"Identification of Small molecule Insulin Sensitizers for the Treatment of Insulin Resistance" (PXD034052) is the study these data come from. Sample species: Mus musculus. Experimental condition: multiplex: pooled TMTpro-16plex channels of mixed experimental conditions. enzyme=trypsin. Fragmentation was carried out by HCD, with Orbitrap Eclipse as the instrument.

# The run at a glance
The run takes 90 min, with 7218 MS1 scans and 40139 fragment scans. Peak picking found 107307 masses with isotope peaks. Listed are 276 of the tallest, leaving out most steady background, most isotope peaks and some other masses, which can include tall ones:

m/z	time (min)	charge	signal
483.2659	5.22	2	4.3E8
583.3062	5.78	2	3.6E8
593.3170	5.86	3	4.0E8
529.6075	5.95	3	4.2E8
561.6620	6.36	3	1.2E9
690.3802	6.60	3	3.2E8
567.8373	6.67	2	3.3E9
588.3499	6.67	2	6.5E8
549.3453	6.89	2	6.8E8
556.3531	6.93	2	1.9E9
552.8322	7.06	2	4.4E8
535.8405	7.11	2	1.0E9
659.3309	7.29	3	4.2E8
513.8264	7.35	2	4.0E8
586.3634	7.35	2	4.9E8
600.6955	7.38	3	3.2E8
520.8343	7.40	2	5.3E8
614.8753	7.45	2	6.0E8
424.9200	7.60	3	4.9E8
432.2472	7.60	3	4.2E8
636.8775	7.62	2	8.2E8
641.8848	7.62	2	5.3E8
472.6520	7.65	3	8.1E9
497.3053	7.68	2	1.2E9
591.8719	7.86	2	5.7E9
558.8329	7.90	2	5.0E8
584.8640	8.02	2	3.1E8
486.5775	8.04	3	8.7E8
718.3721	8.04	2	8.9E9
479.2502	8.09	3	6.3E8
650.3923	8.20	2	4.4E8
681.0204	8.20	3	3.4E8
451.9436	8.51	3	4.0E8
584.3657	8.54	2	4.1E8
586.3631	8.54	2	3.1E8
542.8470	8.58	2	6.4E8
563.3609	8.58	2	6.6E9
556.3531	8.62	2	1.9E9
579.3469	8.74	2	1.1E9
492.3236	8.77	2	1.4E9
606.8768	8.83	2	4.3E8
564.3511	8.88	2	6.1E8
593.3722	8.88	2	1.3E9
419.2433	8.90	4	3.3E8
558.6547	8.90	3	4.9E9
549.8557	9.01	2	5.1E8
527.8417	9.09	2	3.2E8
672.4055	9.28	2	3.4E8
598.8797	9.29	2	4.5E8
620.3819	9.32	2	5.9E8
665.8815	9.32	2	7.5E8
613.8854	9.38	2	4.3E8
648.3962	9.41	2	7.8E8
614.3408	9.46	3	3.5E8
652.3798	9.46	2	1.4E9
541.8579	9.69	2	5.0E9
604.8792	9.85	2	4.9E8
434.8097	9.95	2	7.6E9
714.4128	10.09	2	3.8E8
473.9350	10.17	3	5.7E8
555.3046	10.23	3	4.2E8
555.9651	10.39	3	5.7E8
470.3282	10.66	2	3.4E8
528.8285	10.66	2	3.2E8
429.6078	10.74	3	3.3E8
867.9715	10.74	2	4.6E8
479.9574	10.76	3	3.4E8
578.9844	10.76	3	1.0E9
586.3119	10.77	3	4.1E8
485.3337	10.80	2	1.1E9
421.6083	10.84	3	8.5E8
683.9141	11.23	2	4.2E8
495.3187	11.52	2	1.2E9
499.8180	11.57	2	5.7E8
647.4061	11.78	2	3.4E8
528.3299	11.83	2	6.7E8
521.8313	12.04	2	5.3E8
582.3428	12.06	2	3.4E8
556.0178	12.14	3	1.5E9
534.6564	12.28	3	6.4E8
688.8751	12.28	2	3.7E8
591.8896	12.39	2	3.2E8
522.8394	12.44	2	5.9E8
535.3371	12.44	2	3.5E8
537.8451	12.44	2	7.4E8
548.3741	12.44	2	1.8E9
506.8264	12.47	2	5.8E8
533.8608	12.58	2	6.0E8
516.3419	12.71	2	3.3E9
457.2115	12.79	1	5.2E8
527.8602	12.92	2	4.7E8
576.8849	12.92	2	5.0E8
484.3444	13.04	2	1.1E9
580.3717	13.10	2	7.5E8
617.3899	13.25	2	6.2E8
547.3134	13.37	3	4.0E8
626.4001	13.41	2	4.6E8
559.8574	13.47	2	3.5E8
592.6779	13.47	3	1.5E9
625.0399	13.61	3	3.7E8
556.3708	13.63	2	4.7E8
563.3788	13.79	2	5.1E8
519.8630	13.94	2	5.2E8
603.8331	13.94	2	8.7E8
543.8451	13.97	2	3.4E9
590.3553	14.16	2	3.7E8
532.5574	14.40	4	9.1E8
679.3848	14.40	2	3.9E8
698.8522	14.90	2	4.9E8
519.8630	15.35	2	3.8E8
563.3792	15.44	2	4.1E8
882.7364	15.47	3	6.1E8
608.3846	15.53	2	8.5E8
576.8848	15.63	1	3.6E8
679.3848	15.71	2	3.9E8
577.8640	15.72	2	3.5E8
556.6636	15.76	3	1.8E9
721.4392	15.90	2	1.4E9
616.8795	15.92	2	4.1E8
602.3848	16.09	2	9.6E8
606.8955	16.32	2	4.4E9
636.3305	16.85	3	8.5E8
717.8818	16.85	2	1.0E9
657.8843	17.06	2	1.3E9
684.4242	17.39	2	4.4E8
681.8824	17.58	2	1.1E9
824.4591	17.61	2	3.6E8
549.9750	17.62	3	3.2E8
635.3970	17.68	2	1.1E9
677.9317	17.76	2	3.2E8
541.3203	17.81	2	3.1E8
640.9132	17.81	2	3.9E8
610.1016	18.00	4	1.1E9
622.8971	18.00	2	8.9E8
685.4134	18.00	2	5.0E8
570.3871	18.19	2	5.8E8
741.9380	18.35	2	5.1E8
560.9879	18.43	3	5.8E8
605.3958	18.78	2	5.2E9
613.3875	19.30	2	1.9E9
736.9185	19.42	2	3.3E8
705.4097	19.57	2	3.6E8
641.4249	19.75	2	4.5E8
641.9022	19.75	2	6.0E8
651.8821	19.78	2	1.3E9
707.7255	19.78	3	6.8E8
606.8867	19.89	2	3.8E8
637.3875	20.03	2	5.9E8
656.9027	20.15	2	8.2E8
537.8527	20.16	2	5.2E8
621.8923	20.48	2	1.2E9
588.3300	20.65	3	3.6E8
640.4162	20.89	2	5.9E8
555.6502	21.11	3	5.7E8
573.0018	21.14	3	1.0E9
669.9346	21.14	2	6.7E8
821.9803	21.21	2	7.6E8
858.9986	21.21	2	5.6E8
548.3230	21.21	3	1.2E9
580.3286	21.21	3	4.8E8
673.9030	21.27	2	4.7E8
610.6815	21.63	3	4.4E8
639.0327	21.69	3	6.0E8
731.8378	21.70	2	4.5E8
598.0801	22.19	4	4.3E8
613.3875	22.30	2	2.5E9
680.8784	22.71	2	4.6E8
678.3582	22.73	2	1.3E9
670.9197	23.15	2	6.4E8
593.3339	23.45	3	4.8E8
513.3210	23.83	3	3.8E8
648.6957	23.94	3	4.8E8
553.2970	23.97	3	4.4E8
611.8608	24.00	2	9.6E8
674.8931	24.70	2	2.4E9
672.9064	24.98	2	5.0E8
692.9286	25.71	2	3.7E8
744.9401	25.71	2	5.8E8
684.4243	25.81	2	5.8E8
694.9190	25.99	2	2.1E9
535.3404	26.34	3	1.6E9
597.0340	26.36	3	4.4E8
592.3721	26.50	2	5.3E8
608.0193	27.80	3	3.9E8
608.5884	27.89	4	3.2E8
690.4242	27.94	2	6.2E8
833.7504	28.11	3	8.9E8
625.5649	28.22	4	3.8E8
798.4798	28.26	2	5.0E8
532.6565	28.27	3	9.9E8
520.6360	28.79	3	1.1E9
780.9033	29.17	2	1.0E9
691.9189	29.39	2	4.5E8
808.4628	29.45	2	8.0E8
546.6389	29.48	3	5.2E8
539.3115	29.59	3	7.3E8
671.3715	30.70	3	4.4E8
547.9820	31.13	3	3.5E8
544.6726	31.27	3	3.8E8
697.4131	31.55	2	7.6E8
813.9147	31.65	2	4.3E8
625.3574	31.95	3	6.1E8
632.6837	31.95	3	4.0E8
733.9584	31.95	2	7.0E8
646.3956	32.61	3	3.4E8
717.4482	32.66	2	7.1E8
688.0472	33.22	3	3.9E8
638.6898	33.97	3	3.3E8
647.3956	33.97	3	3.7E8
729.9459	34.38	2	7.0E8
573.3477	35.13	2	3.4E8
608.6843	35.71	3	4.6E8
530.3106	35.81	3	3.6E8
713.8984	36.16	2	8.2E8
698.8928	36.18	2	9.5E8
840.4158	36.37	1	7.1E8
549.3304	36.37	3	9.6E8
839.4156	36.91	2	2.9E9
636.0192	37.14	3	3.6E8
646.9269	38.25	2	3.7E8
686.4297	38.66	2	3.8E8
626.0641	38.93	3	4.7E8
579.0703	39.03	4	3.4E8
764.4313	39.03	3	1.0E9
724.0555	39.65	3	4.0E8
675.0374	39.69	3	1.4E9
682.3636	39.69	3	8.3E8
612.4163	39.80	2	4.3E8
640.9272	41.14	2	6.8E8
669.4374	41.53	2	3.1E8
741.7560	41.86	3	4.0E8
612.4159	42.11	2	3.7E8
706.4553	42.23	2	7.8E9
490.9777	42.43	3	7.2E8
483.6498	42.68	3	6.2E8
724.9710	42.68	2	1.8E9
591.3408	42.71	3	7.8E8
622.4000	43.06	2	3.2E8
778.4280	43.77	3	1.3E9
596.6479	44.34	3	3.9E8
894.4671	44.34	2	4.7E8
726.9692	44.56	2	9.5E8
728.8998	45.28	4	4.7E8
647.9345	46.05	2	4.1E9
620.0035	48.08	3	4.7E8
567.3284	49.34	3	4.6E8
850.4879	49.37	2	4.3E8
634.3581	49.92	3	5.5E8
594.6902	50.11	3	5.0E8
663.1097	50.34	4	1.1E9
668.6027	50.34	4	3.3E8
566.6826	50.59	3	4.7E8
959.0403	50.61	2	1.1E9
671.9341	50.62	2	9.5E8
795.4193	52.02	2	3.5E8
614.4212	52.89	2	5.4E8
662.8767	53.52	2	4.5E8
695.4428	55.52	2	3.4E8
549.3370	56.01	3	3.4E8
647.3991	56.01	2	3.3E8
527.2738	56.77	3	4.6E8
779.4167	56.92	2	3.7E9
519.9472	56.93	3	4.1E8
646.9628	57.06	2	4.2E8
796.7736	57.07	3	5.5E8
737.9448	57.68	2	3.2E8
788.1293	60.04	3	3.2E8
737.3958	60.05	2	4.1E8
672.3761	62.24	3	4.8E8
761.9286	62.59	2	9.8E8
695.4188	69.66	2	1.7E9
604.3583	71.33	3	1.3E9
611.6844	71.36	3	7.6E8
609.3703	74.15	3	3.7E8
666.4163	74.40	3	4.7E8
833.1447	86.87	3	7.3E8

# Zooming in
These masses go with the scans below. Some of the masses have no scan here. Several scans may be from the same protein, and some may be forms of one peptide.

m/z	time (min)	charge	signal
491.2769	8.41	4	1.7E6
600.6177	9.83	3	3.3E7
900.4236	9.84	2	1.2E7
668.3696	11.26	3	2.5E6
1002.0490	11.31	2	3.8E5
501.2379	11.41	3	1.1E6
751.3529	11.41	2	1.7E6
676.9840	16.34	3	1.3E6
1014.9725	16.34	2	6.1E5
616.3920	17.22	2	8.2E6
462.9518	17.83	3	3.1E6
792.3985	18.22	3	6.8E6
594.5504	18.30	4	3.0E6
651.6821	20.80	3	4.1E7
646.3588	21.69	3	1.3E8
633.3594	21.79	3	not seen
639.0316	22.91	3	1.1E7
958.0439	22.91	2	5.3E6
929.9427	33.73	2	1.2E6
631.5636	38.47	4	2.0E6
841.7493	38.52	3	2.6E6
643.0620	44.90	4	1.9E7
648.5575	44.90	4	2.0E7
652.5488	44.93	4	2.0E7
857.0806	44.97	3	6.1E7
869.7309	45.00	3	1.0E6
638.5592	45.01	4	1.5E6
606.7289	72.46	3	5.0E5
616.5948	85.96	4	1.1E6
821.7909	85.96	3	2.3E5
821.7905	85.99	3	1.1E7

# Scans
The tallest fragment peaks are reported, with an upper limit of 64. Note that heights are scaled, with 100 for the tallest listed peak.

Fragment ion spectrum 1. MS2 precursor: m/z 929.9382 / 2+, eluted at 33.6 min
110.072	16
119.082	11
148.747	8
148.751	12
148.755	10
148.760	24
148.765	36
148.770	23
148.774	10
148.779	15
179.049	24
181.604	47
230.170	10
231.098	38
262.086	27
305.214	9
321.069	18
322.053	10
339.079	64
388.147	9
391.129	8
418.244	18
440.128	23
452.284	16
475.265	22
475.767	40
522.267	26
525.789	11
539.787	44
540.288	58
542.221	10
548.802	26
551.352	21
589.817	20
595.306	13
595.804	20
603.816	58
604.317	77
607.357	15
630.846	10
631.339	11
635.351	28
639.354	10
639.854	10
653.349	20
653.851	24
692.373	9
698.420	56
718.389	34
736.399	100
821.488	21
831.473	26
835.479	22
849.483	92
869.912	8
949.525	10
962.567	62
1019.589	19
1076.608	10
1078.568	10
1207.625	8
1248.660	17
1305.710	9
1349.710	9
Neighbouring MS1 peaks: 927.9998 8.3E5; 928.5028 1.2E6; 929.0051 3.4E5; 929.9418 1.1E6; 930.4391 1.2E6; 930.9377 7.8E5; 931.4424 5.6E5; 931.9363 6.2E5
Fragment matches:
231.098 y2
391.129 y3
452.284 b1
551.352 b2
698.420 b3
835.479 b4
949.525 b5
1078.568 b6
539.787 b6^2
603.816 b7^2
653.349 b8^2
595.306 b7-NH3^2
110.072 imm(H)
305.214 cleaved tag
540.288 b6^2 13C
604.317 b7^2 13C
653.851 b8^2 13C
Match: [TMTpro]-FVFHNEQVYC[Carbamidomethyl]PD (0.99)
Source protein: Four and a half LIM domains protein 1 (Fhl1, P97447)

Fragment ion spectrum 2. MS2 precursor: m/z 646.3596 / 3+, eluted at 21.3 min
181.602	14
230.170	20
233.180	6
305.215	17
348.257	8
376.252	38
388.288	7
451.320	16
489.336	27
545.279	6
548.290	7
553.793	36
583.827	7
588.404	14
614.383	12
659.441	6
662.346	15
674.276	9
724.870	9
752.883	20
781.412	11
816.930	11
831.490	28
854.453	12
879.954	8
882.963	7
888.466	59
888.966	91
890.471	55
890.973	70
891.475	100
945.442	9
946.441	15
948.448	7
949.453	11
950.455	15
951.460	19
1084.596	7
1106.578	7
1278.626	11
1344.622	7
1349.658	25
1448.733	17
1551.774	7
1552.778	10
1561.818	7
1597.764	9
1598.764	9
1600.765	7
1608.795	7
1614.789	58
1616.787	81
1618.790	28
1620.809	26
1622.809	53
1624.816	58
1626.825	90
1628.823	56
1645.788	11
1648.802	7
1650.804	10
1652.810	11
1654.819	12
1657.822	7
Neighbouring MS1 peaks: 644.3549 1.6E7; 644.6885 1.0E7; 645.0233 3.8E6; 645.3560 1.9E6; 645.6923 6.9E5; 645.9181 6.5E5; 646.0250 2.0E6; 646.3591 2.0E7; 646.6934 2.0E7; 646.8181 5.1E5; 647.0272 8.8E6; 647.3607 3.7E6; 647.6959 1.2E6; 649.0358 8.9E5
Fragment matches: no ion series assigned
Match: none found

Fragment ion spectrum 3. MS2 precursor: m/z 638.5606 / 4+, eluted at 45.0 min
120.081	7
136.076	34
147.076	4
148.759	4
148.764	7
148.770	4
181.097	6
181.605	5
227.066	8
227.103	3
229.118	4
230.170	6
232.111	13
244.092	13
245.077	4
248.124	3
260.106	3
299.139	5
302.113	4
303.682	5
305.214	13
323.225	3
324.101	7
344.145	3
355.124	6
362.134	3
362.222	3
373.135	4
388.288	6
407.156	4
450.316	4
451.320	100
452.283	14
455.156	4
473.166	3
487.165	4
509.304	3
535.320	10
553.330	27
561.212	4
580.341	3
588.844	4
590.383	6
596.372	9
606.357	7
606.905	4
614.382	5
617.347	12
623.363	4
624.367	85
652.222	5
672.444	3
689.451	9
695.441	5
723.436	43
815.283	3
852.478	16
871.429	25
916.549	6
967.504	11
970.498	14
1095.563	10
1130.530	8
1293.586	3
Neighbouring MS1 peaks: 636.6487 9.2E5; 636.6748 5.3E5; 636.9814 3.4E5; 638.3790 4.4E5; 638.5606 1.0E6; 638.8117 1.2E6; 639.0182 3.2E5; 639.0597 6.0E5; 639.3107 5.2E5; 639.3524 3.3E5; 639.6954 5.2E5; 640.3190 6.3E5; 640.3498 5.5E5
Fragment matches:
451.320 y1
614.382 y2
871.429 y4
970.498 y5
1130.530 y6
1293.586 y7
452.283 b1
553.330 b2
624.367 b3
723.436 b4
852.478 b5
967.504 b6
1095.563 b7
535.320 b2-H2O
606.357 b3-H2O
596.372 a3
695.441 a4
227.066 ED-H2O internal
229.118 VE internal
232.111 C[Carbamidomethyl]V-CO internal
244.092 DQ internal
245.077 ED internal
260.106 C[Carbamidomethyl]V internal
324.101 YC[Carbamidomethyl] internal
344.145 VED internal
355.124 EDQ-H2O internal
373.135 EDQ internal
407.156 DQY internal
487.165 YYC[Carbamidomethyl] internal
120.081 imm(F)
136.076 imm(Y)
305.214 cleaved tag
Match: [TMTpro]-FTAVEDQYYC[Carbamidomethyl]VD[Dehydrated]C[Carbamidomethyl]YK[TMTpro] (0.90)
Source protein: Four and a half LIM domains protein 1 (Fhl1, P97447)

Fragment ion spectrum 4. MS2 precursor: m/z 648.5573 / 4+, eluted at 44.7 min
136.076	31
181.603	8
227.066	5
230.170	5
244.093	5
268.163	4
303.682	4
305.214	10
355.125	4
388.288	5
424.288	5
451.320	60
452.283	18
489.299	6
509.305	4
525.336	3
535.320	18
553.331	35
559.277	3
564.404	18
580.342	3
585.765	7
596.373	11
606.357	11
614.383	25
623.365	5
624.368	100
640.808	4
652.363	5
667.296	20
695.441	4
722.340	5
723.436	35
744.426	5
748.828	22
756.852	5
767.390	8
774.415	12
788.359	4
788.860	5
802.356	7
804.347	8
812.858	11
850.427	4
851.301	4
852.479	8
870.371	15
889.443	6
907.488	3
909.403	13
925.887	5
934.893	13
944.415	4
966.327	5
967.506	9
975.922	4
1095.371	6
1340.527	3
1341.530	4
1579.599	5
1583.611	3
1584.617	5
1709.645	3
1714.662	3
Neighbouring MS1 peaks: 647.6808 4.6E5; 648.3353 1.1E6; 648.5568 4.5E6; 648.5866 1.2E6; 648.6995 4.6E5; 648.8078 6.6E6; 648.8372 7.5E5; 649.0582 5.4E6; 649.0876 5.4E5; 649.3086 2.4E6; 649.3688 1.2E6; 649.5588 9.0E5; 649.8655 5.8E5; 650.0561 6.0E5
Against scan 3, the neutral mass is about 39.99 Da heavier. Shared peaks include scan 3's b1, b2, b3, b4, b5, b6, y1 and y2.
Fragment matches:
451.320 y1
614.383 y2
774.415 y3
585.765 y6^2
667.296 y7^2
748.828 y8^2
812.858 y9^2
870.371 y10^2
934.893 y11^2
452.283 b1
553.331 b2
624.368 b3
723.436 b4
852.479 b5
967.506 b6
804.347 y9-NH3^2
925.887 y11-H2O^2
975.922 y12-NH3^2
535.320 b2-H2O
606.357 b3-H2O
424.288 a1
525.336 a2
596.373 a3
695.441 a4
244.093 DQ internal
136.076 imm(Y)
305.214 cleaved tag
Match: [TMTpro]-FTAVEDQYYC[Carbamidomethyl]VDC[Carbamidomethyl]YK[TMTpro] and a sodium ion in place of a proton (+21.982 Da), position not fixed by the fragments (0.90)
Source protein: Four and a half LIM domains protein 1 (Fhl1, P97447)

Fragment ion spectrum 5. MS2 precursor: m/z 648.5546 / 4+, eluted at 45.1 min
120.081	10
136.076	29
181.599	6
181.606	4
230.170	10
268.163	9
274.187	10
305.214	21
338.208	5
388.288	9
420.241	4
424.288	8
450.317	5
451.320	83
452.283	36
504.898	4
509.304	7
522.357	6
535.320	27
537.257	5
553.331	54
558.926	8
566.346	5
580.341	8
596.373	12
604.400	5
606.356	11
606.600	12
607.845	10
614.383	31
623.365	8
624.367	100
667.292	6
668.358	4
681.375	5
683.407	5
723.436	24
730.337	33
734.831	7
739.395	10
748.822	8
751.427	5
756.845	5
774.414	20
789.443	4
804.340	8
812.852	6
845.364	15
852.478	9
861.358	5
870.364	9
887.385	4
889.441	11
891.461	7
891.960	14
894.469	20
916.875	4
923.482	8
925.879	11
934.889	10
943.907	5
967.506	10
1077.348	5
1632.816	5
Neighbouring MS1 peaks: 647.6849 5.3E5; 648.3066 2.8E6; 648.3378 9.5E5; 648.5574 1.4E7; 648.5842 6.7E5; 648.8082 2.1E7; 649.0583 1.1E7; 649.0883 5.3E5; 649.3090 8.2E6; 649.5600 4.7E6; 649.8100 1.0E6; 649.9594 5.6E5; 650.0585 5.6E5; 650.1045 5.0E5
The same precursor as scan 4 and at about the same time. Recurring here: scan 4's y1, y2, y3, y7^2, y8^2, y9^2, y10^2 and y11^2.
Fragment matches:
451.320 y1
614.383 y2
774.414 y3
667.292 y7^2
748.822 y8^2
812.852 y9^2
870.364 y10^2
934.889 y11^2
452.283 b1
553.331 b2
624.367 b3
723.436 b4
852.478 b5
967.506 b6
804.340 y9-NH3^2
861.358 y10-H2O^2
925.879 y11-H2O^2
535.320 b2-H2O
606.356 b3-H2O
424.288 a1
596.373 a3
120.081 imm(F)
136.076 imm(Y)
305.214 cleaved tag
Match: [TMTpro]-FTAVEDQYYC[Carbamidomethyl]VDC[Carbamidomethyl]YK[TMTpro] + a sodium ion in place of a proton (+21.982 Da) (site open) (0.90)
Source protein: Four and a half LIM domains protein 1 (Fhl1, P97447)

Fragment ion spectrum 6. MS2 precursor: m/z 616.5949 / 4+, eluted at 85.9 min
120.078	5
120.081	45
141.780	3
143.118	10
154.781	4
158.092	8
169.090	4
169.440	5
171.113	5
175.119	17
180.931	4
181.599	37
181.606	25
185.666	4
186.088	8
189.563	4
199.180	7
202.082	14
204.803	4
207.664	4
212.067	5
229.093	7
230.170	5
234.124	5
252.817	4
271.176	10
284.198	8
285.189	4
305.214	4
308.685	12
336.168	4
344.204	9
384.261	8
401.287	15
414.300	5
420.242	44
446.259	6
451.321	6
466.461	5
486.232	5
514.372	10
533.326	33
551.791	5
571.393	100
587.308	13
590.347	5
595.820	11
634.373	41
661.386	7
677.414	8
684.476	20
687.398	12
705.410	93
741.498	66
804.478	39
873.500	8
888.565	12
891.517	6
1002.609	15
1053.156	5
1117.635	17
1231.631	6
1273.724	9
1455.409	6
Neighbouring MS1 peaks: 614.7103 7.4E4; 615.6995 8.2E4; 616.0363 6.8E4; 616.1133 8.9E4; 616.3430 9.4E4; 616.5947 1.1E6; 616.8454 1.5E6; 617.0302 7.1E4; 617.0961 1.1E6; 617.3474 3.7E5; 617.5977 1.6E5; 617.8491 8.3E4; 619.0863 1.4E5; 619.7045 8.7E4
Fragment matches:
175.119 y1
401.287 y3
514.372 y4
571.393 y5
684.476 y6
741.498 y7
888.565 y8
1002.609 y9
1117.635 y10
1273.724 y12
420.242 b1
533.326 b2
634.373 b3
705.410 b4
804.478 b5
891.517 b6
158.092 y1-NH3
271.176 y2-NH3
384.261 y3-NH3
687.398 b4-H2O
873.500 b6-H2O
677.414 a4
143.118 AV-CO internal
171.113 AV internal
186.088 NA internal
202.082 SN internal
229.093 NN internal
284.198 LGL internal
120.081 imm(F)
305.214 cleaved tag
Match: [TMTpro]-DLTAVSNNAGVDNFGLGLLLR (0.99)
Source protein: Succinyl-CoA:3-ketoacid coenzyme A transferase 1, mitochondrial (Oxct1, Q9D0K2)

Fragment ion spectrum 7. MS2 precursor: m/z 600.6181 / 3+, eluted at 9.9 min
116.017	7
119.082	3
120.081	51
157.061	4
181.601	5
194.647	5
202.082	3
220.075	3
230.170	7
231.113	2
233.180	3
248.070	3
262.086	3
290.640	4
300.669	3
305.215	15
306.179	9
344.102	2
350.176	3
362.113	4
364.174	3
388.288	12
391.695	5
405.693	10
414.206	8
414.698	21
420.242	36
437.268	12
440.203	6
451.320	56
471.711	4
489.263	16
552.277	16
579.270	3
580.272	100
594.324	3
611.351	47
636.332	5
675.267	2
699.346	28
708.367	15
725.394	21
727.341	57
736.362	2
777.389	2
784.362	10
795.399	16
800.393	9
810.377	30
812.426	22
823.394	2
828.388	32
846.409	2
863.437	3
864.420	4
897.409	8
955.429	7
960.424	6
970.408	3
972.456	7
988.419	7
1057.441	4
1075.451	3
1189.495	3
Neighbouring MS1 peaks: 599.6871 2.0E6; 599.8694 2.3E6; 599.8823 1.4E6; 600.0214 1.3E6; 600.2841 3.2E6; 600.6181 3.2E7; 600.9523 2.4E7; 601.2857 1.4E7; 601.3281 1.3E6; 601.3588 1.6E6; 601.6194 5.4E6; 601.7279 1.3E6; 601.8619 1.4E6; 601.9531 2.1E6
Fragment matches:
451.320 y1
611.351 y2
306.179 y2^2
725.394 y3
812.426 y4
972.456 y5
420.242 b1
580.272 b2
727.341 b3
828.388 b4
988.419 b5
1075.451 b6
1189.495 b7
594.324 y2-NH3
708.367 y3-NH3
795.399 y4-NH3
955.429 y5-NH3
810.377 b4-H2O
970.408 b5-H2O
1057.441 b6-H2O
552.277 a2
699.346 a3
800.393 a4
960.424 a5
202.082 SN internal
220.075 C[Carbamidomethyl]S-CO internal
248.070 C[Carbamidomethyl]S internal
262.086 TC[Carbamidomethyl] internal
344.102 C[Carbamidomethyl]SN-H2O internal
362.113 C[Carbamidomethyl]SN internal
120.081 imm(F)
305.215 cleaved tag
Match: [TMTpro]-DC[Carbamidomethyl]FTC[Carbamidomethyl]SNC[Carbamidomethyl]K[TMTpro] (0.99)
Source protein: Four and a half LIM domains protein 1 (Fhl1, P97447)

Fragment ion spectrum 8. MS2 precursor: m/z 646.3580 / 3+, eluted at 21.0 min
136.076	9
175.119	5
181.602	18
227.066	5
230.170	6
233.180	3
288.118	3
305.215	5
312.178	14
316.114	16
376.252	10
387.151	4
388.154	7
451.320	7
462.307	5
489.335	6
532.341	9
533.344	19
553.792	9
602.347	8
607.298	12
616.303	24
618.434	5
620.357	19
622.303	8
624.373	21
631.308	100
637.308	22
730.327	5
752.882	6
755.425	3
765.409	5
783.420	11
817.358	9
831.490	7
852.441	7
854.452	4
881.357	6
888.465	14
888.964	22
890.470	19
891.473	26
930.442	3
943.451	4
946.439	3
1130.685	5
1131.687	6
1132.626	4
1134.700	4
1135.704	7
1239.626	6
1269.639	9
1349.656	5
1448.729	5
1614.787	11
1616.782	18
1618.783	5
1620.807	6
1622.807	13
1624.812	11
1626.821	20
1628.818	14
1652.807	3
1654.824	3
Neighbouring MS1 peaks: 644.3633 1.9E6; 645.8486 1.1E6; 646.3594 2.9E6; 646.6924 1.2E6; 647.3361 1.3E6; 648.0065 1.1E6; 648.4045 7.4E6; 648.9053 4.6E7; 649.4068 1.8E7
Fragment matches:
451.320 y1
765.409 y3
553.792 y6^2
1349.656 y9
1448.729 y10
376.252 b1
489.335 b2
831.490 b6
631.308 y8-NH3^2
136.076 imm(Y)
305.215 cleaved tag
Match: [TMTpro]-AIVAGDQNVEYK[TMTpro] with a sodium ion in place of a proton (+21.982 Da) (unlocalised) (0.90)
Source protein: Four and a half LIM domains protein 1 (Fhl1, P97447)

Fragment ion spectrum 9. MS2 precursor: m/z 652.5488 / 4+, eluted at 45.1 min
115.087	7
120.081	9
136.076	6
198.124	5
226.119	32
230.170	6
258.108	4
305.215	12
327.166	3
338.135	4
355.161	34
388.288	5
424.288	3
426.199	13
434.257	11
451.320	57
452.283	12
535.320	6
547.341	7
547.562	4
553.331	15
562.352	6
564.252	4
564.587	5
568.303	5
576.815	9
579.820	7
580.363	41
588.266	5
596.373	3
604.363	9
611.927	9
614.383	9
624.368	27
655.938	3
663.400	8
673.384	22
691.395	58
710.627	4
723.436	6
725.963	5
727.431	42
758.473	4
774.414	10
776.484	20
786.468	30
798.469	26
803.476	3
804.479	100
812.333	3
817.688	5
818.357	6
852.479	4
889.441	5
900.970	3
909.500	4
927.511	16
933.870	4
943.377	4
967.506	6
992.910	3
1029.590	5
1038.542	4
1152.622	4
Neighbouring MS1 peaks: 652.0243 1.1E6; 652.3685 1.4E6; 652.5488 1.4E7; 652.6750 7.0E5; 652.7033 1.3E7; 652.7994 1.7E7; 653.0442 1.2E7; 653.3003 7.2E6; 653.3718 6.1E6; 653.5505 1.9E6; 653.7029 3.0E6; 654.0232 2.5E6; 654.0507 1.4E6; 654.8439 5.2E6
Relative to scan 4, this peptide measures about 15.97 Da heavier. The peaks in common include scan 4's b2, b3, b4, b5, b6, y1, y2 and y3.
Fragment matches:
451.320 y1
614.383 y2
774.414 y3
452.283 b1
553.331 b2
624.368 b3
723.436 b4
852.479 b5
967.506 b6
812.333 y9-NH3^2
933.870 y11-H2O^2
535.320 b2-H2O
424.288 a1
596.373 a3
120.081 imm(F)
136.076 imm(Y)
305.215 cleaved tag
Match: [TMTpro]-FTAVEDQYYC[Carbamidomethyl]VDC[Carbamidomethyl]YK[TMTpro] with a calcium ion in place of two protons (+37.947 Da); the site is not settled (0.90)
Source protein: Four and a half LIM domains protein 1 (Fhl1, P97447)

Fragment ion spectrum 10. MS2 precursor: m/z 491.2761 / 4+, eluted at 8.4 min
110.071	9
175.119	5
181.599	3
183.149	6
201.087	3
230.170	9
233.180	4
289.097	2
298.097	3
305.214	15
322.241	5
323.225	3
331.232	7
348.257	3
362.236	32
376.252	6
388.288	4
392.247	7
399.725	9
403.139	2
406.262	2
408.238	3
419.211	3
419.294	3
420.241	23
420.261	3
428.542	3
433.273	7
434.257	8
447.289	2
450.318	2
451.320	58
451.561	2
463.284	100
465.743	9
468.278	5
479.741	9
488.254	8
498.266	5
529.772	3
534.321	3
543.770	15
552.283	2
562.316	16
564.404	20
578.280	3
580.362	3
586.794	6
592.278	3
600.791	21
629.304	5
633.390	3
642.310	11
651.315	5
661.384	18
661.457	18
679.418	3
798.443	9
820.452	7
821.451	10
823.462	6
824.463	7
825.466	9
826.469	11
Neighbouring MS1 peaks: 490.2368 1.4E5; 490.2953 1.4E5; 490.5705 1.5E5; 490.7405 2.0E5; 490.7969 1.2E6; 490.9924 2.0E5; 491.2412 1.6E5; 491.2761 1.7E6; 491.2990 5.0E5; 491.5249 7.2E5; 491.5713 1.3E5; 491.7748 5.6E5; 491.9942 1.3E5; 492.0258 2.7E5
Fragment matches:
451.320 y1
564.404 y2
661.457 y3
331.232 y3^2
433.273 b1
562.316 b2
661.384 b3
798.443 b4
399.725 b4^2
479.741 b5^2
543.770 b6^2
600.791 b7^2
651.315 b8^2
592.278 b7-NH3^2
642.310 b8-H2O^2
534.321 a2
633.390 a3
403.139 C[Carbamidomethyl]QN internal
110.071 imm(H)
305.214 cleaved tag
Match: [TMTpro]-QEVHC[Carbamidomethyl]QNTPLK[TMTpro] (0.99)
Source protein: Anillin (Anln, Q8K298)

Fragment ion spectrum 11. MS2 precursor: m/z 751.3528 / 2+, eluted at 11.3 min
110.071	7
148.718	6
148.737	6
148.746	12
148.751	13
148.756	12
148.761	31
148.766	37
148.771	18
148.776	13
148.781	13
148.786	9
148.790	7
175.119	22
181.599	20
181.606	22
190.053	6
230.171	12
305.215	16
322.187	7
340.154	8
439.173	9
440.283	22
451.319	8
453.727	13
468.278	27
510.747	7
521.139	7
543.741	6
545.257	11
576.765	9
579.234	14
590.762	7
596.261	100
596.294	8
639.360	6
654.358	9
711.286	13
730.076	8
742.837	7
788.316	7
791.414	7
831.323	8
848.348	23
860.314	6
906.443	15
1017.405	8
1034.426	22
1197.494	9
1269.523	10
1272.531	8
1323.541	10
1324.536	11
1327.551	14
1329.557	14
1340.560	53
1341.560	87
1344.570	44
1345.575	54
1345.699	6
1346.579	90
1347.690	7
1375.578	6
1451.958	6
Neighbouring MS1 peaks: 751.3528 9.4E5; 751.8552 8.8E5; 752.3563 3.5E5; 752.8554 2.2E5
Fragment matches:
175.119 y1
322.187 y2
596.261 y4
711.286 y5
848.348 y6
1034.426 y7
468.278 b1
654.358 b2
791.414 b3
906.443 b4
453.727 b4^2
510.747 b5^2
590.762 b6^2
579.234 y4-NH3
831.323 y6-NH3
1017.405 y7-NH3
440.283 a1
742.837 precursor-NH3^2
439.173 WHD internal
110.071 imm(H)
305.215 cleaved tag
Match: [TMTpro]-YWHDNC[Carbamidomethyl]FR (0.99)
Source protein: Four and a half LIM domains protein 1 (Fhl1, P97447)

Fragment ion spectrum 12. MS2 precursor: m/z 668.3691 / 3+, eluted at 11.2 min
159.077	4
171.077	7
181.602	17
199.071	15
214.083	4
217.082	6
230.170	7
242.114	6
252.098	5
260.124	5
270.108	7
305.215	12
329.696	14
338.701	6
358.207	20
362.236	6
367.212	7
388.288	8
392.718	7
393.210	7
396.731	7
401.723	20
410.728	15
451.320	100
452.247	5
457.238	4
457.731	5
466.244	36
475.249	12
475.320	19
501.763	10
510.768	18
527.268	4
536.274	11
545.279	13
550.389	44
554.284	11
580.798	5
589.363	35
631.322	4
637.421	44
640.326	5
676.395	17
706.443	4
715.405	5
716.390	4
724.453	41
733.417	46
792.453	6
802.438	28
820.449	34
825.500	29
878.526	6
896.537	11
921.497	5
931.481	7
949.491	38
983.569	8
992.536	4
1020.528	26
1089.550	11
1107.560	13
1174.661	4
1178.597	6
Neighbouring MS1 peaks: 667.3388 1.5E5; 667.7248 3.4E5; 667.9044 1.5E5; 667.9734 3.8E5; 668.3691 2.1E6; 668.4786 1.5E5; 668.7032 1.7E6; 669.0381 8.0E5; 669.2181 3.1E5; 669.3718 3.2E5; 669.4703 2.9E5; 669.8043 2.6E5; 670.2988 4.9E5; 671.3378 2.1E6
Fragment matches:
451.320 y1
550.389 y2
637.421 y3
724.453 y4
825.500 y5
896.537 y6
983.569 y7
362.236 b1
475.320 b2
589.363 b3
676.395 b4
733.417 b5
820.449 b6
949.491 b7
1020.528 b8
1107.560 b9
1178.597 b10
706.443 y4-H2O
878.526 y6-H2O
715.405 b5-H2O
716.390 b5-NH3
802.438 b6-H2O
931.481 b7-H2O
1089.550 b9-H2O
792.453 a6
921.497 a7
992.536 a8
159.077 AS internal
199.071 SE-H2O internal
217.082 SE internal
242.114 SAT-H2O internal
260.124 SAT internal
305.215 cleaved tag
Match: [TMTpro]-GLNSGSEASATSSVK[TMTpro] (0.99)
Source protein: Anillin (Anln, Q8K298)

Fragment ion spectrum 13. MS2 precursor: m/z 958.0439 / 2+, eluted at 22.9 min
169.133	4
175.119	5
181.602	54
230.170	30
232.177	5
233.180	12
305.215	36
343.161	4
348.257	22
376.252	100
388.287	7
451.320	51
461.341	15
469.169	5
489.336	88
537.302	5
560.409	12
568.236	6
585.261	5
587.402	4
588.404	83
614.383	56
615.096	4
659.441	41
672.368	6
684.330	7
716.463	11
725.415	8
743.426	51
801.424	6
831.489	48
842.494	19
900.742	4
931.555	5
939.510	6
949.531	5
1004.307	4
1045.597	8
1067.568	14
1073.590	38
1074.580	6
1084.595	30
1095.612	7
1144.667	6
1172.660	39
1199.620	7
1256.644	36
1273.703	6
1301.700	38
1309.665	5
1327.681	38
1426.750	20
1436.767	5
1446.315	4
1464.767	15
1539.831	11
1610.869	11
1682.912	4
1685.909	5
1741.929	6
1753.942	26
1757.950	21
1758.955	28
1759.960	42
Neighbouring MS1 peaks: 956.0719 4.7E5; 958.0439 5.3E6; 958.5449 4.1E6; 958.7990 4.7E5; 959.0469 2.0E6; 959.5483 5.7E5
Against scan 8, this peptide measures about 21.98 Da lighter. Shared peaks include that scan's b1, b2, b6 and y1. Moved by the same mass: that scan's y3 to 743.426, y9 to 1327.681, y10 to 1426.750.
Fragment matches:
451.320 y1
614.383 y2
743.426 y3
842.494 y4
1084.595 y6
1199.620 y7
1256.644 y8
1327.681 y9
1426.750 y10
1539.831 y11
376.252 b1
489.336 b2
588.404 b3
659.441 b4
716.463 b5
831.489 b6
1073.590 b8
1172.660 b9
1301.700 b10
1464.767 b11
725.415 y3-H2O
939.510 y5-NH3
1067.568 y6-NH3
1309.665 y9-H2O
348.257 a1
461.341 a2
560.409 a3
1045.597 a8
1144.667 a9
1273.703 a10
1436.767 a11
949.531 precursor-NH3^2
343.161 NVE internal
305.215 cleaved tag
Match: [TMTpro]-AIVAGDQNVEYK[TMTpro] (0.99)
Source protein: Four and a half LIM domains protein 1 (Fhl1, P97447)

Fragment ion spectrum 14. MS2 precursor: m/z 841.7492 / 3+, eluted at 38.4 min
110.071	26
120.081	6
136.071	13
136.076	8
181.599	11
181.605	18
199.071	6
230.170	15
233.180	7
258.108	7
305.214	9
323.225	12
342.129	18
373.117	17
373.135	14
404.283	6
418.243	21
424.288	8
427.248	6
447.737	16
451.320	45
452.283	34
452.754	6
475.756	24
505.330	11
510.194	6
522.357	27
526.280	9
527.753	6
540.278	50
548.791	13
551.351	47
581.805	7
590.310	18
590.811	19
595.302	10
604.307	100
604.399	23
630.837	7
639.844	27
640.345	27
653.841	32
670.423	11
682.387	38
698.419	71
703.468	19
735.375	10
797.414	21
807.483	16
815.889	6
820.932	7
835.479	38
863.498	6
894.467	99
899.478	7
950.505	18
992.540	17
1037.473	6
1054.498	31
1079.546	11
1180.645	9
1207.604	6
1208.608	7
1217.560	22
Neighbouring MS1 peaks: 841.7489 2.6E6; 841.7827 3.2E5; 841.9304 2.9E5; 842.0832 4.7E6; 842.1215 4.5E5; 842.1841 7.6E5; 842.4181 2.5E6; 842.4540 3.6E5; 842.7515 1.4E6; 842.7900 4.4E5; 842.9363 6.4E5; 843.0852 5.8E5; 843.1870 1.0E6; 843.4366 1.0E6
Against scan 1, the neutral mass is about 664.36 Da heavier. Recurring here: scan 1's b1, b2, b3 and b4.
Fragment matches:
451.320 y1
522.357 y2
682.387 y3
797.414 y4
894.467 y5
447.737 y5^2
1054.498 y6
527.753 y6^2
1217.560 y7
452.283 b1
551.351 b2
698.419 b3
835.479 b4
418.243 b4^2
950.505 b5
475.756 b5^2
1079.546 b6
540.278 b6^2
1207.604 b7
604.307 b7^2
653.841 b8^2
735.375 b9^2
505.330 y2-NH3
1037.473 y6-NH3
595.302 b7-H2O^2
424.288 a1
670.423 a3
807.483 a4
258.108 EQ internal
373.117 C[Carbamidomethyl]PD internal
373.135 N[Deamidated]EQ internal
510.194 HN[Deamidated]EQ internal
110.071 imm(H)
120.081 imm(F)
136.076 imm(Y)
305.214 cleaved tag
1208.608 b7 13C
Match: [TMTpro]-FVFHN[Deamidated]EQVYC[Carbamidomethyl]PDC[Carbamidomethyl]AK[TMTpro] (0.99)
Source protein: Four and a half LIM domains protein 1 (Fhl1, P97447)

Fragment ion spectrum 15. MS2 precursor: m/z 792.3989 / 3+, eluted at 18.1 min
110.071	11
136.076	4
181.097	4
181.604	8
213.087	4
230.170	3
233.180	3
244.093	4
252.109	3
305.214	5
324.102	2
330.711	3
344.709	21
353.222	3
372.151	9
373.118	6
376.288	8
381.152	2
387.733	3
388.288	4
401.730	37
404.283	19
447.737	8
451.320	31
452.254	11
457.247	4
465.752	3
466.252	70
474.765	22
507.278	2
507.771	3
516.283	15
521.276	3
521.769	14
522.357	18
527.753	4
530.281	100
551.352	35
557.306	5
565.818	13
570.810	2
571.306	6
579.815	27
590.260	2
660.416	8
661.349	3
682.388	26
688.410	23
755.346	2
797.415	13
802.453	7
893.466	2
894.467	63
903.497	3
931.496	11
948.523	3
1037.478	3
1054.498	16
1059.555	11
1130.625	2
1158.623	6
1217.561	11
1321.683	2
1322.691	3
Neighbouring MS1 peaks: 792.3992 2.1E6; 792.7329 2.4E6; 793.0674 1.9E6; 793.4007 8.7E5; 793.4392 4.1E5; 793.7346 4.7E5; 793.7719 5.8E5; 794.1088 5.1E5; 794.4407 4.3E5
Relative to scan 14, the neutral mass is about 148.05 Da lighter. Recurring here: that scan's y2, y3, y4, y5, y5^2, y6, y6^2 and y7. Moved by the same mass, divided by the ion's charge: that scan's b5 to 802.453 (b4 here), b5^2 to 401.730 (b4^2 here), b6 to 931.496 (b5 here), b6^2 to 466.252 (b5^2 here), b7 to 1059.555 (b6 here).
Fragment matches:
451.320 y1
522.357 y2
682.388 y3
797.415 y4
894.467 y5
447.737 y5^2
1054.498 y6
527.753 y6^2
1217.561 y7
404.283 b1
551.352 b2
688.410 b3
344.709 b3^2
802.453 b4
401.730 b4^2
931.496 b5
466.252 b5^2
1059.555 b6
530.281 b6^2
1158.623 b7
579.815 b7^2
1321.683 b8
661.349 b8^2
1037.478 y6-NH3
457.247 b5-H2O^2
521.276 b6-H2O^2
521.769 b6-NH3^2
570.810 b7-H2O^2
571.306 b7-NH3^2
376.288 a1
660.416 a3
903.497 a5
1130.625 a7
213.087 PD internal
244.093 NE internal
252.109 HN internal
324.102 YC[Carbamidomethyl] internal
372.151 NEQ internal
373.118 C[Carbamidomethyl]PD internal
381.152 HNE internal
110.071 imm(H)
136.076 imm(Y)
305.214 cleaved tag
1322.691 b8 13C
Match: [TMTpro]-VFHNEQVYC[Carbamidomethyl]PDC[Carbamidomethyl]AK[TMTpro] (0.99)
Source protein: Four and a half LIM domains protein 1 (Fhl1, P97447)

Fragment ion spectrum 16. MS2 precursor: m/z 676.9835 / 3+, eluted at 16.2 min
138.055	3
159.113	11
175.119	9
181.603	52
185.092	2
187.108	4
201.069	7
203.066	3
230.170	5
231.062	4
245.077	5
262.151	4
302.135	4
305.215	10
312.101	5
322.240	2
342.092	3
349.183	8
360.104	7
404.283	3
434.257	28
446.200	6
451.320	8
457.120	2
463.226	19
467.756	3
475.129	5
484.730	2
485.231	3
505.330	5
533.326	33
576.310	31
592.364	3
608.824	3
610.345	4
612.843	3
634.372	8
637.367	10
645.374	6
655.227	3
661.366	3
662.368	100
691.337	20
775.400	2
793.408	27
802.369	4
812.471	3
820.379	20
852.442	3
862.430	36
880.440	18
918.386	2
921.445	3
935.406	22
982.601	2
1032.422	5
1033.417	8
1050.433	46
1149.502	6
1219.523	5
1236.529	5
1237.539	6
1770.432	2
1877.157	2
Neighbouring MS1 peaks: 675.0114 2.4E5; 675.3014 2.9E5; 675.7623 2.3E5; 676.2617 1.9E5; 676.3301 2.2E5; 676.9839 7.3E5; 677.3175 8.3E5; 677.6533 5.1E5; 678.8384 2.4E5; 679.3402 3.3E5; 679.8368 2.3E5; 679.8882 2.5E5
Fragment matches:
175.119 y1
262.151 y2
349.183 y3
463.226 y4
576.310 y5
691.337 y6
820.379 y7
935.406 y8
1050.433 y9
1149.502 y10
1236.529 y11
434.257 b1
533.326 b2
662.368 b3
793.408 b4
880.440 b5
446.200 y4-NH3
802.369 y7-H2O
918.386 y8-NH3
1032.422 y9-H2O
775.400 b4-H2O
862.430 b5-H2O
505.330 a2
634.372 a3
852.442 a5
159.113 SV-CO internal
187.108 SV internal
203.066 DD-CO internal
231.062 DD internal
245.077 DE internal
302.135 SVD internal
342.092 DDE-H2O internal
360.104 DDE internal
475.129 DDED internal
305.215 cleaved tag
1237.539 y11 13C
Match: [TMTpro]-EVEMSVDDEDINSSR (0.99)
Source protein: Anillin (Anln, Q8K298)

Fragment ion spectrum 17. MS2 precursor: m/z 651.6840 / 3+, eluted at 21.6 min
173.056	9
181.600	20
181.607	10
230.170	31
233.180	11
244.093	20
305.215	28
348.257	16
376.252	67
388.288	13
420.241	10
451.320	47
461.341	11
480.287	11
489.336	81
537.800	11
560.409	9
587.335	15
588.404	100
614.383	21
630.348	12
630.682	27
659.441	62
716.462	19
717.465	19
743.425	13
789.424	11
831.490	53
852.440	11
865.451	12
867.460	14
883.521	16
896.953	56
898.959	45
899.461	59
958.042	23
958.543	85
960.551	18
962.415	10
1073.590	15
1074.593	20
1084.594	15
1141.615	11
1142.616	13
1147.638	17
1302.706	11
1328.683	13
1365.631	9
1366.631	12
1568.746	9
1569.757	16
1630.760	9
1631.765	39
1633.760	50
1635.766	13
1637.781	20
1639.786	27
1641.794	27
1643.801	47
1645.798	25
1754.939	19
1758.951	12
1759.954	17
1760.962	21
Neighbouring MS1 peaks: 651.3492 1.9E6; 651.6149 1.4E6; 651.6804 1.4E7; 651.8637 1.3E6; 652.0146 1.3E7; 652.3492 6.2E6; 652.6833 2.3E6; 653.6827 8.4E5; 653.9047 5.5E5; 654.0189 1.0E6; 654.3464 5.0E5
Against scan 13, this peptide measures about 37.96 Da heavier. Recurring here: that scan's b2, b3, b4, b5, b6, b8, y1 and y2. Shifted by that mass: that scan's y9 to 1365.631.
Fragment matches:
451.320 y1
614.383 y2
1365.631 y9
376.252 b1
489.336 b2
588.404 b3
659.441 b4
716.462 b5
831.490 b6
1073.590 b8
348.257 a1
461.341 a2
560.409 a3
244.093 AGD internal
305.215 cleaved tag
1366.631 y9 13C
Match: [TMTpro]-AIVAGDQNVEYK[TMTpro], carrying a potassium ion in place of a proton (+37.956 Da) at an undetermined site (0.90)
Source protein: Four and a half LIM domains protein 1 (Fhl1, P97447)

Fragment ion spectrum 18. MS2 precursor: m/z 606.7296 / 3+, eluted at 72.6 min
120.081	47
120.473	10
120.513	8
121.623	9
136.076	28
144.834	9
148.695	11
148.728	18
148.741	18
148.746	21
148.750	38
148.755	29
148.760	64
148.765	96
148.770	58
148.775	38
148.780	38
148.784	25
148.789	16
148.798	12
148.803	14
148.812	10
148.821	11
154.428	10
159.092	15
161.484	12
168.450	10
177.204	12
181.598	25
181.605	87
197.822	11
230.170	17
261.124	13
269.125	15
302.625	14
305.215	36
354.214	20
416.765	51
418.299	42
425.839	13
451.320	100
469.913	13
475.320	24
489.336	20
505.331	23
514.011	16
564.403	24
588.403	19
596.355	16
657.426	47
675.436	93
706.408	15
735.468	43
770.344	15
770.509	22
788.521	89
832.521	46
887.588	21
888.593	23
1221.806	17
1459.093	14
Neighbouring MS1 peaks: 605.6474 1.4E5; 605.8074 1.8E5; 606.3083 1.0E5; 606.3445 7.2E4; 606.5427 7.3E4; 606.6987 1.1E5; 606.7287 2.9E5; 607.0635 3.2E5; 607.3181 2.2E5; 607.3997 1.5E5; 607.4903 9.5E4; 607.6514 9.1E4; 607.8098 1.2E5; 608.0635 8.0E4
Fragment matches:
451.320 y1
564.403 y2
735.468 y5
832.521 y6
416.765 y6^2
418.299 b1
475.320 b2
588.403 b3
675.436 b4
788.521 b5
887.588 b6
657.426 b4-H2O
770.509 b5-H2O
269.125 PGGG internal
305.215 cleaved tag
888.593 b6 13C
Match: [TMTpro]-LGLSLVVPGGGIK[TMTpro] (0.99)
Source protein: Gamma-soluble NSF attachment protein (Napg, Q9CWZ7)

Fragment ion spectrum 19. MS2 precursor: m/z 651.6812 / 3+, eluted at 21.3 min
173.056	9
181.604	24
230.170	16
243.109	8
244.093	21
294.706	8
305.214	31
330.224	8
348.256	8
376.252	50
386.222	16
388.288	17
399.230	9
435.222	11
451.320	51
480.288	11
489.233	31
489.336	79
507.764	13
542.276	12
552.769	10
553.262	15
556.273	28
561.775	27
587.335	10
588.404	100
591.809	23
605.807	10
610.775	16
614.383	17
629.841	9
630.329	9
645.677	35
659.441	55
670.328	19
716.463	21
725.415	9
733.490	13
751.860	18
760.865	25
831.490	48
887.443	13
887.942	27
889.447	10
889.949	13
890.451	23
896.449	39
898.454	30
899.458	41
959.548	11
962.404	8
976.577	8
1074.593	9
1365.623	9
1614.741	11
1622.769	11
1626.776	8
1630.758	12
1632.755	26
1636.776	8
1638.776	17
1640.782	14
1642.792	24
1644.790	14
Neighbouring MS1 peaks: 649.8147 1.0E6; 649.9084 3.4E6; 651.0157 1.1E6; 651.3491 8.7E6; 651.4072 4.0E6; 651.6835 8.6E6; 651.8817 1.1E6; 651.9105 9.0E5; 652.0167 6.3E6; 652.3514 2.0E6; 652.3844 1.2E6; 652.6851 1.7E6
Against scan 13, this peptide measures about 37.95 Da heavier. Recurring here: scan 13's b1, b2, b3, b4, b5, b6, y1 and y2. Shifted by that mass: scan 13's y9 to 1365.623.
Fragment matches:
451.320 y1
614.383 y2
561.775 y6^2
1365.623 y9
376.252 b1
489.336 b2
588.404 b3
659.441 b4
716.463 b5
831.490 b6
959.548 b7
489.233 y5-NH3^2
552.769 y6-H2O^2
553.262 y6-NH3^2
610.775 y7-NH3^2
348.256 a1
645.677 precursor-H2O^3
173.056 GD internal
243.109 QN internal
244.093 DQ internal
305.214 cleaved tag
Match: [TMTpro]-AIVAGDQNVEYK[TMTpro] and a calcium ion in place of two protons (+37.947 Da), position not fixed by the fragments (0.90)
Source protein: Four and a half LIM domains protein 1 (Fhl1, P97447)

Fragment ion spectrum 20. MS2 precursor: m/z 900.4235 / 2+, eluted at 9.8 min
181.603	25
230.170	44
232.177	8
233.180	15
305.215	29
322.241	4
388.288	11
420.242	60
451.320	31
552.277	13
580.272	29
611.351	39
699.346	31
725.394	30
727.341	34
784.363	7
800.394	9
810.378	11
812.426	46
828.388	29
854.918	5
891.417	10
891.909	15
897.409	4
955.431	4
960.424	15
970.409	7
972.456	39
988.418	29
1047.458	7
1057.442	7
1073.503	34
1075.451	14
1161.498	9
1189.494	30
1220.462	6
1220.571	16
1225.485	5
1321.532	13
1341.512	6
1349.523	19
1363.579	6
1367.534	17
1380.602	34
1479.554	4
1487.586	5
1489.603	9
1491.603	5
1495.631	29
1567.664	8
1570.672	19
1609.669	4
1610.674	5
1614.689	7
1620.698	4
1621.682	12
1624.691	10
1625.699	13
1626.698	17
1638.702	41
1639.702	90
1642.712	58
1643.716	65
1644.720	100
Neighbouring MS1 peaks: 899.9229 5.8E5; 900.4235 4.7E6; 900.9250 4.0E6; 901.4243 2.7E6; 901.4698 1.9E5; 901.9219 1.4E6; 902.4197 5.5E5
The same neutral mass as scan 7, in a different charge state and at about the same time. Recurring here: that scan's b5, b6, b7, y1, y2, y3, y4 and y5.
Fragment matches:
451.320 y1
611.351 y2
725.394 y3
812.426 y4
972.456 y5
1073.503 y6
1220.571 y7
1380.602 y8
420.242 b1
580.272 b2
727.341 b3
828.388 b4
988.418 b5
1075.451 b6
1189.494 b7
1349.523 b8
955.431 y5-NH3
1363.579 y8-NH3
810.378 b4-H2O
970.409 b5-H2O
1057.442 b6-H2O
552.277 a2
699.346 a3
800.394 a4
960.424 a5
1047.458 a6
1161.498 a7
1321.532 a8
891.417 precursor-H2O^2
891.909 precursor-NH3^2
305.215 cleaved tag
Match: [TMTpro]-DC[Carbamidomethyl]FTC[Carbamidomethyl]SNC[Carbamidomethyl]K[TMTpro] (0.99)
Source protein: Four and a half LIM domains protein 1 (Fhl1, P97447)

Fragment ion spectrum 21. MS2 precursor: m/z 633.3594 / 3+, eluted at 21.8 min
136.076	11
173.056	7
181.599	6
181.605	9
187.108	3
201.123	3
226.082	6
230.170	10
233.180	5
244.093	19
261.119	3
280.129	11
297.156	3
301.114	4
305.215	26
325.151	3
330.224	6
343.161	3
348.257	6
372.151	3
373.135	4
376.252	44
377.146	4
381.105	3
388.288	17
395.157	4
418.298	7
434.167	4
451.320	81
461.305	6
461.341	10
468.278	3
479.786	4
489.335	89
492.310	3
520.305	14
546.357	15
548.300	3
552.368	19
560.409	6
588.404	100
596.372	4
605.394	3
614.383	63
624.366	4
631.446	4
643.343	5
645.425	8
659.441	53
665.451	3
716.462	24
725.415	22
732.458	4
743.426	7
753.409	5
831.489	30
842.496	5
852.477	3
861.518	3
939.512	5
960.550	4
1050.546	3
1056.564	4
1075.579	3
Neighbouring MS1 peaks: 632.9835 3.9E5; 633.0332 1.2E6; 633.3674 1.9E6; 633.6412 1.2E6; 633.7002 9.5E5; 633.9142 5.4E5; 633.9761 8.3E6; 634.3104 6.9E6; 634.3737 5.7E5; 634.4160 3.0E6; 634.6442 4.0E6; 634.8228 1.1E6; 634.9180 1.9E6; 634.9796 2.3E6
Compared with scan 13, the neutral mass is about 17.02 Da lighter. Shared peaks include that scan's b3, b4, b5, b6, y1, y2, y3 and y4. Moved by the same mass: that scan's b8 to 1056.564.
Fragment matches:
451.320 y1
614.383 y2
743.426 y3
842.496 y4
939.512 y5
376.252 b1
489.335 b2
588.404 b3
659.441 b4
716.462 b5
831.489 b6
1056.564 b8
596.372 y2-H2O
725.415 y3-H2O
1050.546 y6-NH3
348.257 a1
461.341 a2
560.409 a3
631.446 a4
173.056 GD internal
226.082 QN[Ammonia-loss] internal
244.093 DQ internal
301.114 GDQ internal
325.151 QN[Ammonia-loss]V internal
343.161 VAGD internal
372.151 AGDQ internal
136.076 imm(Y)
305.215 cleaved tag
Match: [TMTpro]-AIVAGDQN[Ammonia-loss]VEYK[TMTpro] (0.60); alternatively [TMTpro]-AIVAGDQ[Ammonia-loss]NVEYK[TMTpro] (0.15); alternatively anything else (0.25)
The site of the modification is ambiguous.
Source protein: Four and a half LIM domains protein 1 (Fhl1, P97447), if the peptide is right

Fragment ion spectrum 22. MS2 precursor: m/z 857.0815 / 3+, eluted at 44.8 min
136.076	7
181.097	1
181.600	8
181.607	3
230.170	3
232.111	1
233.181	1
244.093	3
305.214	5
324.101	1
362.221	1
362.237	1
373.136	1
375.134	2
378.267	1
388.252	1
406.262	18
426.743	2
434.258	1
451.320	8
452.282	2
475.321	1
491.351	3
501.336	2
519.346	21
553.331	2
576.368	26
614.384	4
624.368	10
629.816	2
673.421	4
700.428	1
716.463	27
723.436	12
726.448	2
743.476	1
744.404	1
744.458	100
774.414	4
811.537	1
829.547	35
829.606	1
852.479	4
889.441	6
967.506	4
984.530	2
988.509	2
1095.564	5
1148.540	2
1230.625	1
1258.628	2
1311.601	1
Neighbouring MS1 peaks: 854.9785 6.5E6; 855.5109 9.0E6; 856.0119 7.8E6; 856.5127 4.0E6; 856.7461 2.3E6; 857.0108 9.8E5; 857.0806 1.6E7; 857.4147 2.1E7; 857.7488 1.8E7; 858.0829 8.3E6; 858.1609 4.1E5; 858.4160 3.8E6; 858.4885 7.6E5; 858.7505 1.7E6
Compared with scan 3, the neutral mass is about 18.01 Da heavier. Recurring here: that scan's b2, b3, b4, b5, b6, b7, y1 and y2. Shifted by that mass: scan 3's y4 to 889.441, y5 to 988.509, y6 to 1148.540, y7 to 1311.601.
Fragment matches:
451.320 y1
614.384 y2
774.414 y3
889.441 y4
988.509 y5
1148.540 y6
1311.601 y7
452.282 b1
553.331 b2
624.368 b3
723.436 b4
852.479 b5
967.506 b6
1095.564 b7
1258.628 b8
1230.625 a8
373.136 EDQ internal
375.134 C[Carbamidomethyl]VD internal
136.076 imm(Y)
305.214 cleaved tag
Match: [TMTpro]-FTAVEDQYYC[Carbamidomethyl]VDC[Carbamidomethyl]YK[TMTpro] (0.99)
Source protein: Four and a half LIM domains protein 1 (Fhl1, P97447)

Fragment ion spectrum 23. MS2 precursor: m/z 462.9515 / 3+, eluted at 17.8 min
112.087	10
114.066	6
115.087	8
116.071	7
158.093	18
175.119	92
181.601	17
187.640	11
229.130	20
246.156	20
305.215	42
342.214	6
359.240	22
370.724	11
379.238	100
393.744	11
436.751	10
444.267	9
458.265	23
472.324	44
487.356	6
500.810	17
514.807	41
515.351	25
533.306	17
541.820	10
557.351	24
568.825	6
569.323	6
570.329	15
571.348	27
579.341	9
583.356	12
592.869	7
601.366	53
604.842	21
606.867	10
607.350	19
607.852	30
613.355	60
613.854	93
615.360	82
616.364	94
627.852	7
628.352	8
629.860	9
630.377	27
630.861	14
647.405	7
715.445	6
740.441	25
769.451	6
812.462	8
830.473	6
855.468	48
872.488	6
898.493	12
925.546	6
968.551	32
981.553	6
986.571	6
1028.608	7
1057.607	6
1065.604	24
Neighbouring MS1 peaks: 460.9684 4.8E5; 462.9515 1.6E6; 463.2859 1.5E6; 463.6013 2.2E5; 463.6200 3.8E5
Fragment matches:
175.119 y1
246.156 y2
359.240 y3
472.324 y4
601.366 y5
379.238 y6^2
872.488 y7
436.751 y7^2
515.351 b2
630.377 b3
393.744 b4^2
458.265 b5^2
1028.608 b6
514.807 b6^2
571.348 b7^2
606.867 b8^2
158.093 y1-NH3
229.130 y2-NH3
342.214 y3-NH3
583.356 y5-H2O
740.441 y6-NH3
370.724 y6-NH3^2
855.468 y7-NH3
968.551 y8-NH3
769.451 b4-NH3
898.493 b5-NH3
487.356 a2
112.087 imm(R-NH3)
305.215 cleaved tag
Match: [TMTpro]-PLDRELIAR (0.99)
Source protein: Cadherin-2 (Cdh2, P15116)

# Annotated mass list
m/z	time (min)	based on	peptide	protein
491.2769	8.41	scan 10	[TMTpro]-QEVHC[Carbamidomethyl]QNTPLK[TMTpro]	Anln
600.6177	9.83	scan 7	[TMTpro]-DC[Carbamidomethyl]FTC[Carbamidomethyl]SNC[Carbamidomethyl]K[TMTpro]	Fhl1
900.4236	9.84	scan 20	[TMTpro]-DC[Carbamidomethyl]FTC[Carbamidomethyl]SNC[Carbamidomethyl]K[TMTpro]	Fhl1
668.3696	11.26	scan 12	[TMTpro]-GLNSGSEASATSSVK[TMTpro]	Anln
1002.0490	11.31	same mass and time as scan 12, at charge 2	[TMTpro]-GLNSGSEASATSSVK[TMTpro]	Anln
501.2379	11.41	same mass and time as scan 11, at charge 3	[TMTpro]-YWHDNC[Carbamidomethyl]FR	Fhl1
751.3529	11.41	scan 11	[TMTpro]-YWHDNC[Carbamidomethyl]FR	Fhl1
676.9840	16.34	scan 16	[TMTpro]-EVEMSVDDEDINSSR	Anln
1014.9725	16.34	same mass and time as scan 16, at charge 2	[TMTpro]-EVEMSVDDEDINSSR	Anln
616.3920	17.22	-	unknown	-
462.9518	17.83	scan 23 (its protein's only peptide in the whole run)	[TMTpro]-PLDRELIAR	Cdh2 (rests on one peptide)
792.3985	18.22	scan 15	[TMTpro]-VFHNEQVYC[Carbamidomethyl]PDC[Carbamidomethyl]AK[TMTpro]	Fhl1
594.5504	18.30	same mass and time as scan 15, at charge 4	[TMTpro]-VFHNEQVYC[Carbamidomethyl]PDC[Carbamidomethyl]AK[TMTpro]	Fhl1
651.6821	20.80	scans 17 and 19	[TMTpro]-AIVAGDQNVEYK[TMTpro], carrying a potassium ion in place of a proton (+37.956 Da) at an undetermined site	Fhl1
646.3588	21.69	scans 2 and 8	[TMTpro]-AIVAGDQNVEYK[TMTpro] plus a sodium ion in place of a proton (+21.982 Da), site not determined	Fhl1
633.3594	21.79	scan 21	[TMTpro]-AIVAGDQN[Ammonia-loss]VEYK[TMTpro] (uncertain)	Fhl1, if the peptide is right
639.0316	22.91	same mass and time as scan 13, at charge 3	[TMTpro]-AIVAGDQNVEYK[TMTpro]	Fhl1
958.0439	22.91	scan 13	[TMTpro]-AIVAGDQNVEYK[TMTpro]	Fhl1
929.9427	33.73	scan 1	[TMTpro]-FVFHNEQVYC[Carbamidomethyl]PD	Fhl1
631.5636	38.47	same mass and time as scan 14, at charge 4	[TMTpro]-FVFHN[Deamidated]EQVYC[Carbamidomethyl]PDC[Carbamidomethyl]AK[TMTpro]	Fhl1
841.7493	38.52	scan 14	[TMTpro]-FVFHN[Deamidated]EQVYC[Carbamidomethyl]PDC[Carbamidomethyl]AK[TMTpro]	Fhl1
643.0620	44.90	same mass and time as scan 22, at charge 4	[TMTpro]-FTAVEDQYYC[Carbamidomethyl]VDC[Carbamidomethyl]YK[TMTpro]	Fhl1
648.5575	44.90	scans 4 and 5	[TMTpro]-FTAVEDQYYC[Carbamidomethyl]VDC[Carbamidomethyl]YK[TMTpro], carrying a sodium ion in place of a proton (+21.982 Da) at an undetermined site	Fhl1
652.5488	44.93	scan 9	[TMTpro]-FTAVEDQYYC[Carbamidomethyl]VDC[Carbamidomethyl]YK[TMTpro] plus a calcium ion in place of two protons (+37.947 Da), site not determined	Fhl1
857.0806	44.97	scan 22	[TMTpro]-FTAVEDQYYC[Carbamidomethyl]VDC[Carbamidomethyl]YK[TMTpro]	Fhl1
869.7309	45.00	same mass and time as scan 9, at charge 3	[TMTpro]-FTAVEDQYYC[Carbamidomethyl]VDC[Carbamidomethyl]YK[TMTpro] and a calcium ion in place of two protons (+37.947 Da), position not fixed by the fragments	Fhl1
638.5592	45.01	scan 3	[TMTpro]-FTAVEDQYYC[Carbamidomethyl]VD[Dehydrated]C[Carbamidomethyl]YK[TMTpro]	Fhl1
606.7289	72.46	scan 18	[TMTpro]-LGLSLVVPGGGIK[TMTpro]	Napg
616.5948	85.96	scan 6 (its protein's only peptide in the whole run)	[TMTpro]-DLTAVSNNAGVDNFGLGLLLR	Oxct1 (rests on one peptide)
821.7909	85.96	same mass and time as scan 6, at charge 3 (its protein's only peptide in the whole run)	[TMTpro]-DLTAVSNNAGVDNFGLGLLLR	Oxct1 (rests on one peptide)
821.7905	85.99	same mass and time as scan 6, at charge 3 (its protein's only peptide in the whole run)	[TMTpro]-DLTAVSNNAGVDNFGLGLLLR	Oxct1 (rests on one peptide)

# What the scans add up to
- Scans 1, 3, 4, 5, 7, 8, 9, 11, 13, 14, 15, 17, 19, 20 and 22: 7 peptides of Four and a half LIM domains protein 1 (Fhl1, P97447). These scans cover residues 60-67, 107-118, 125-133, 200-214 and 264-278 of its 280 residues. Scan 21 may belong here too.
- Scans 10, 12 and 16: 3 peptides of Anillin (Anln, Q8K298). These scans cover residues 128-142, 460-470 and 544-558 of its 1121 residues.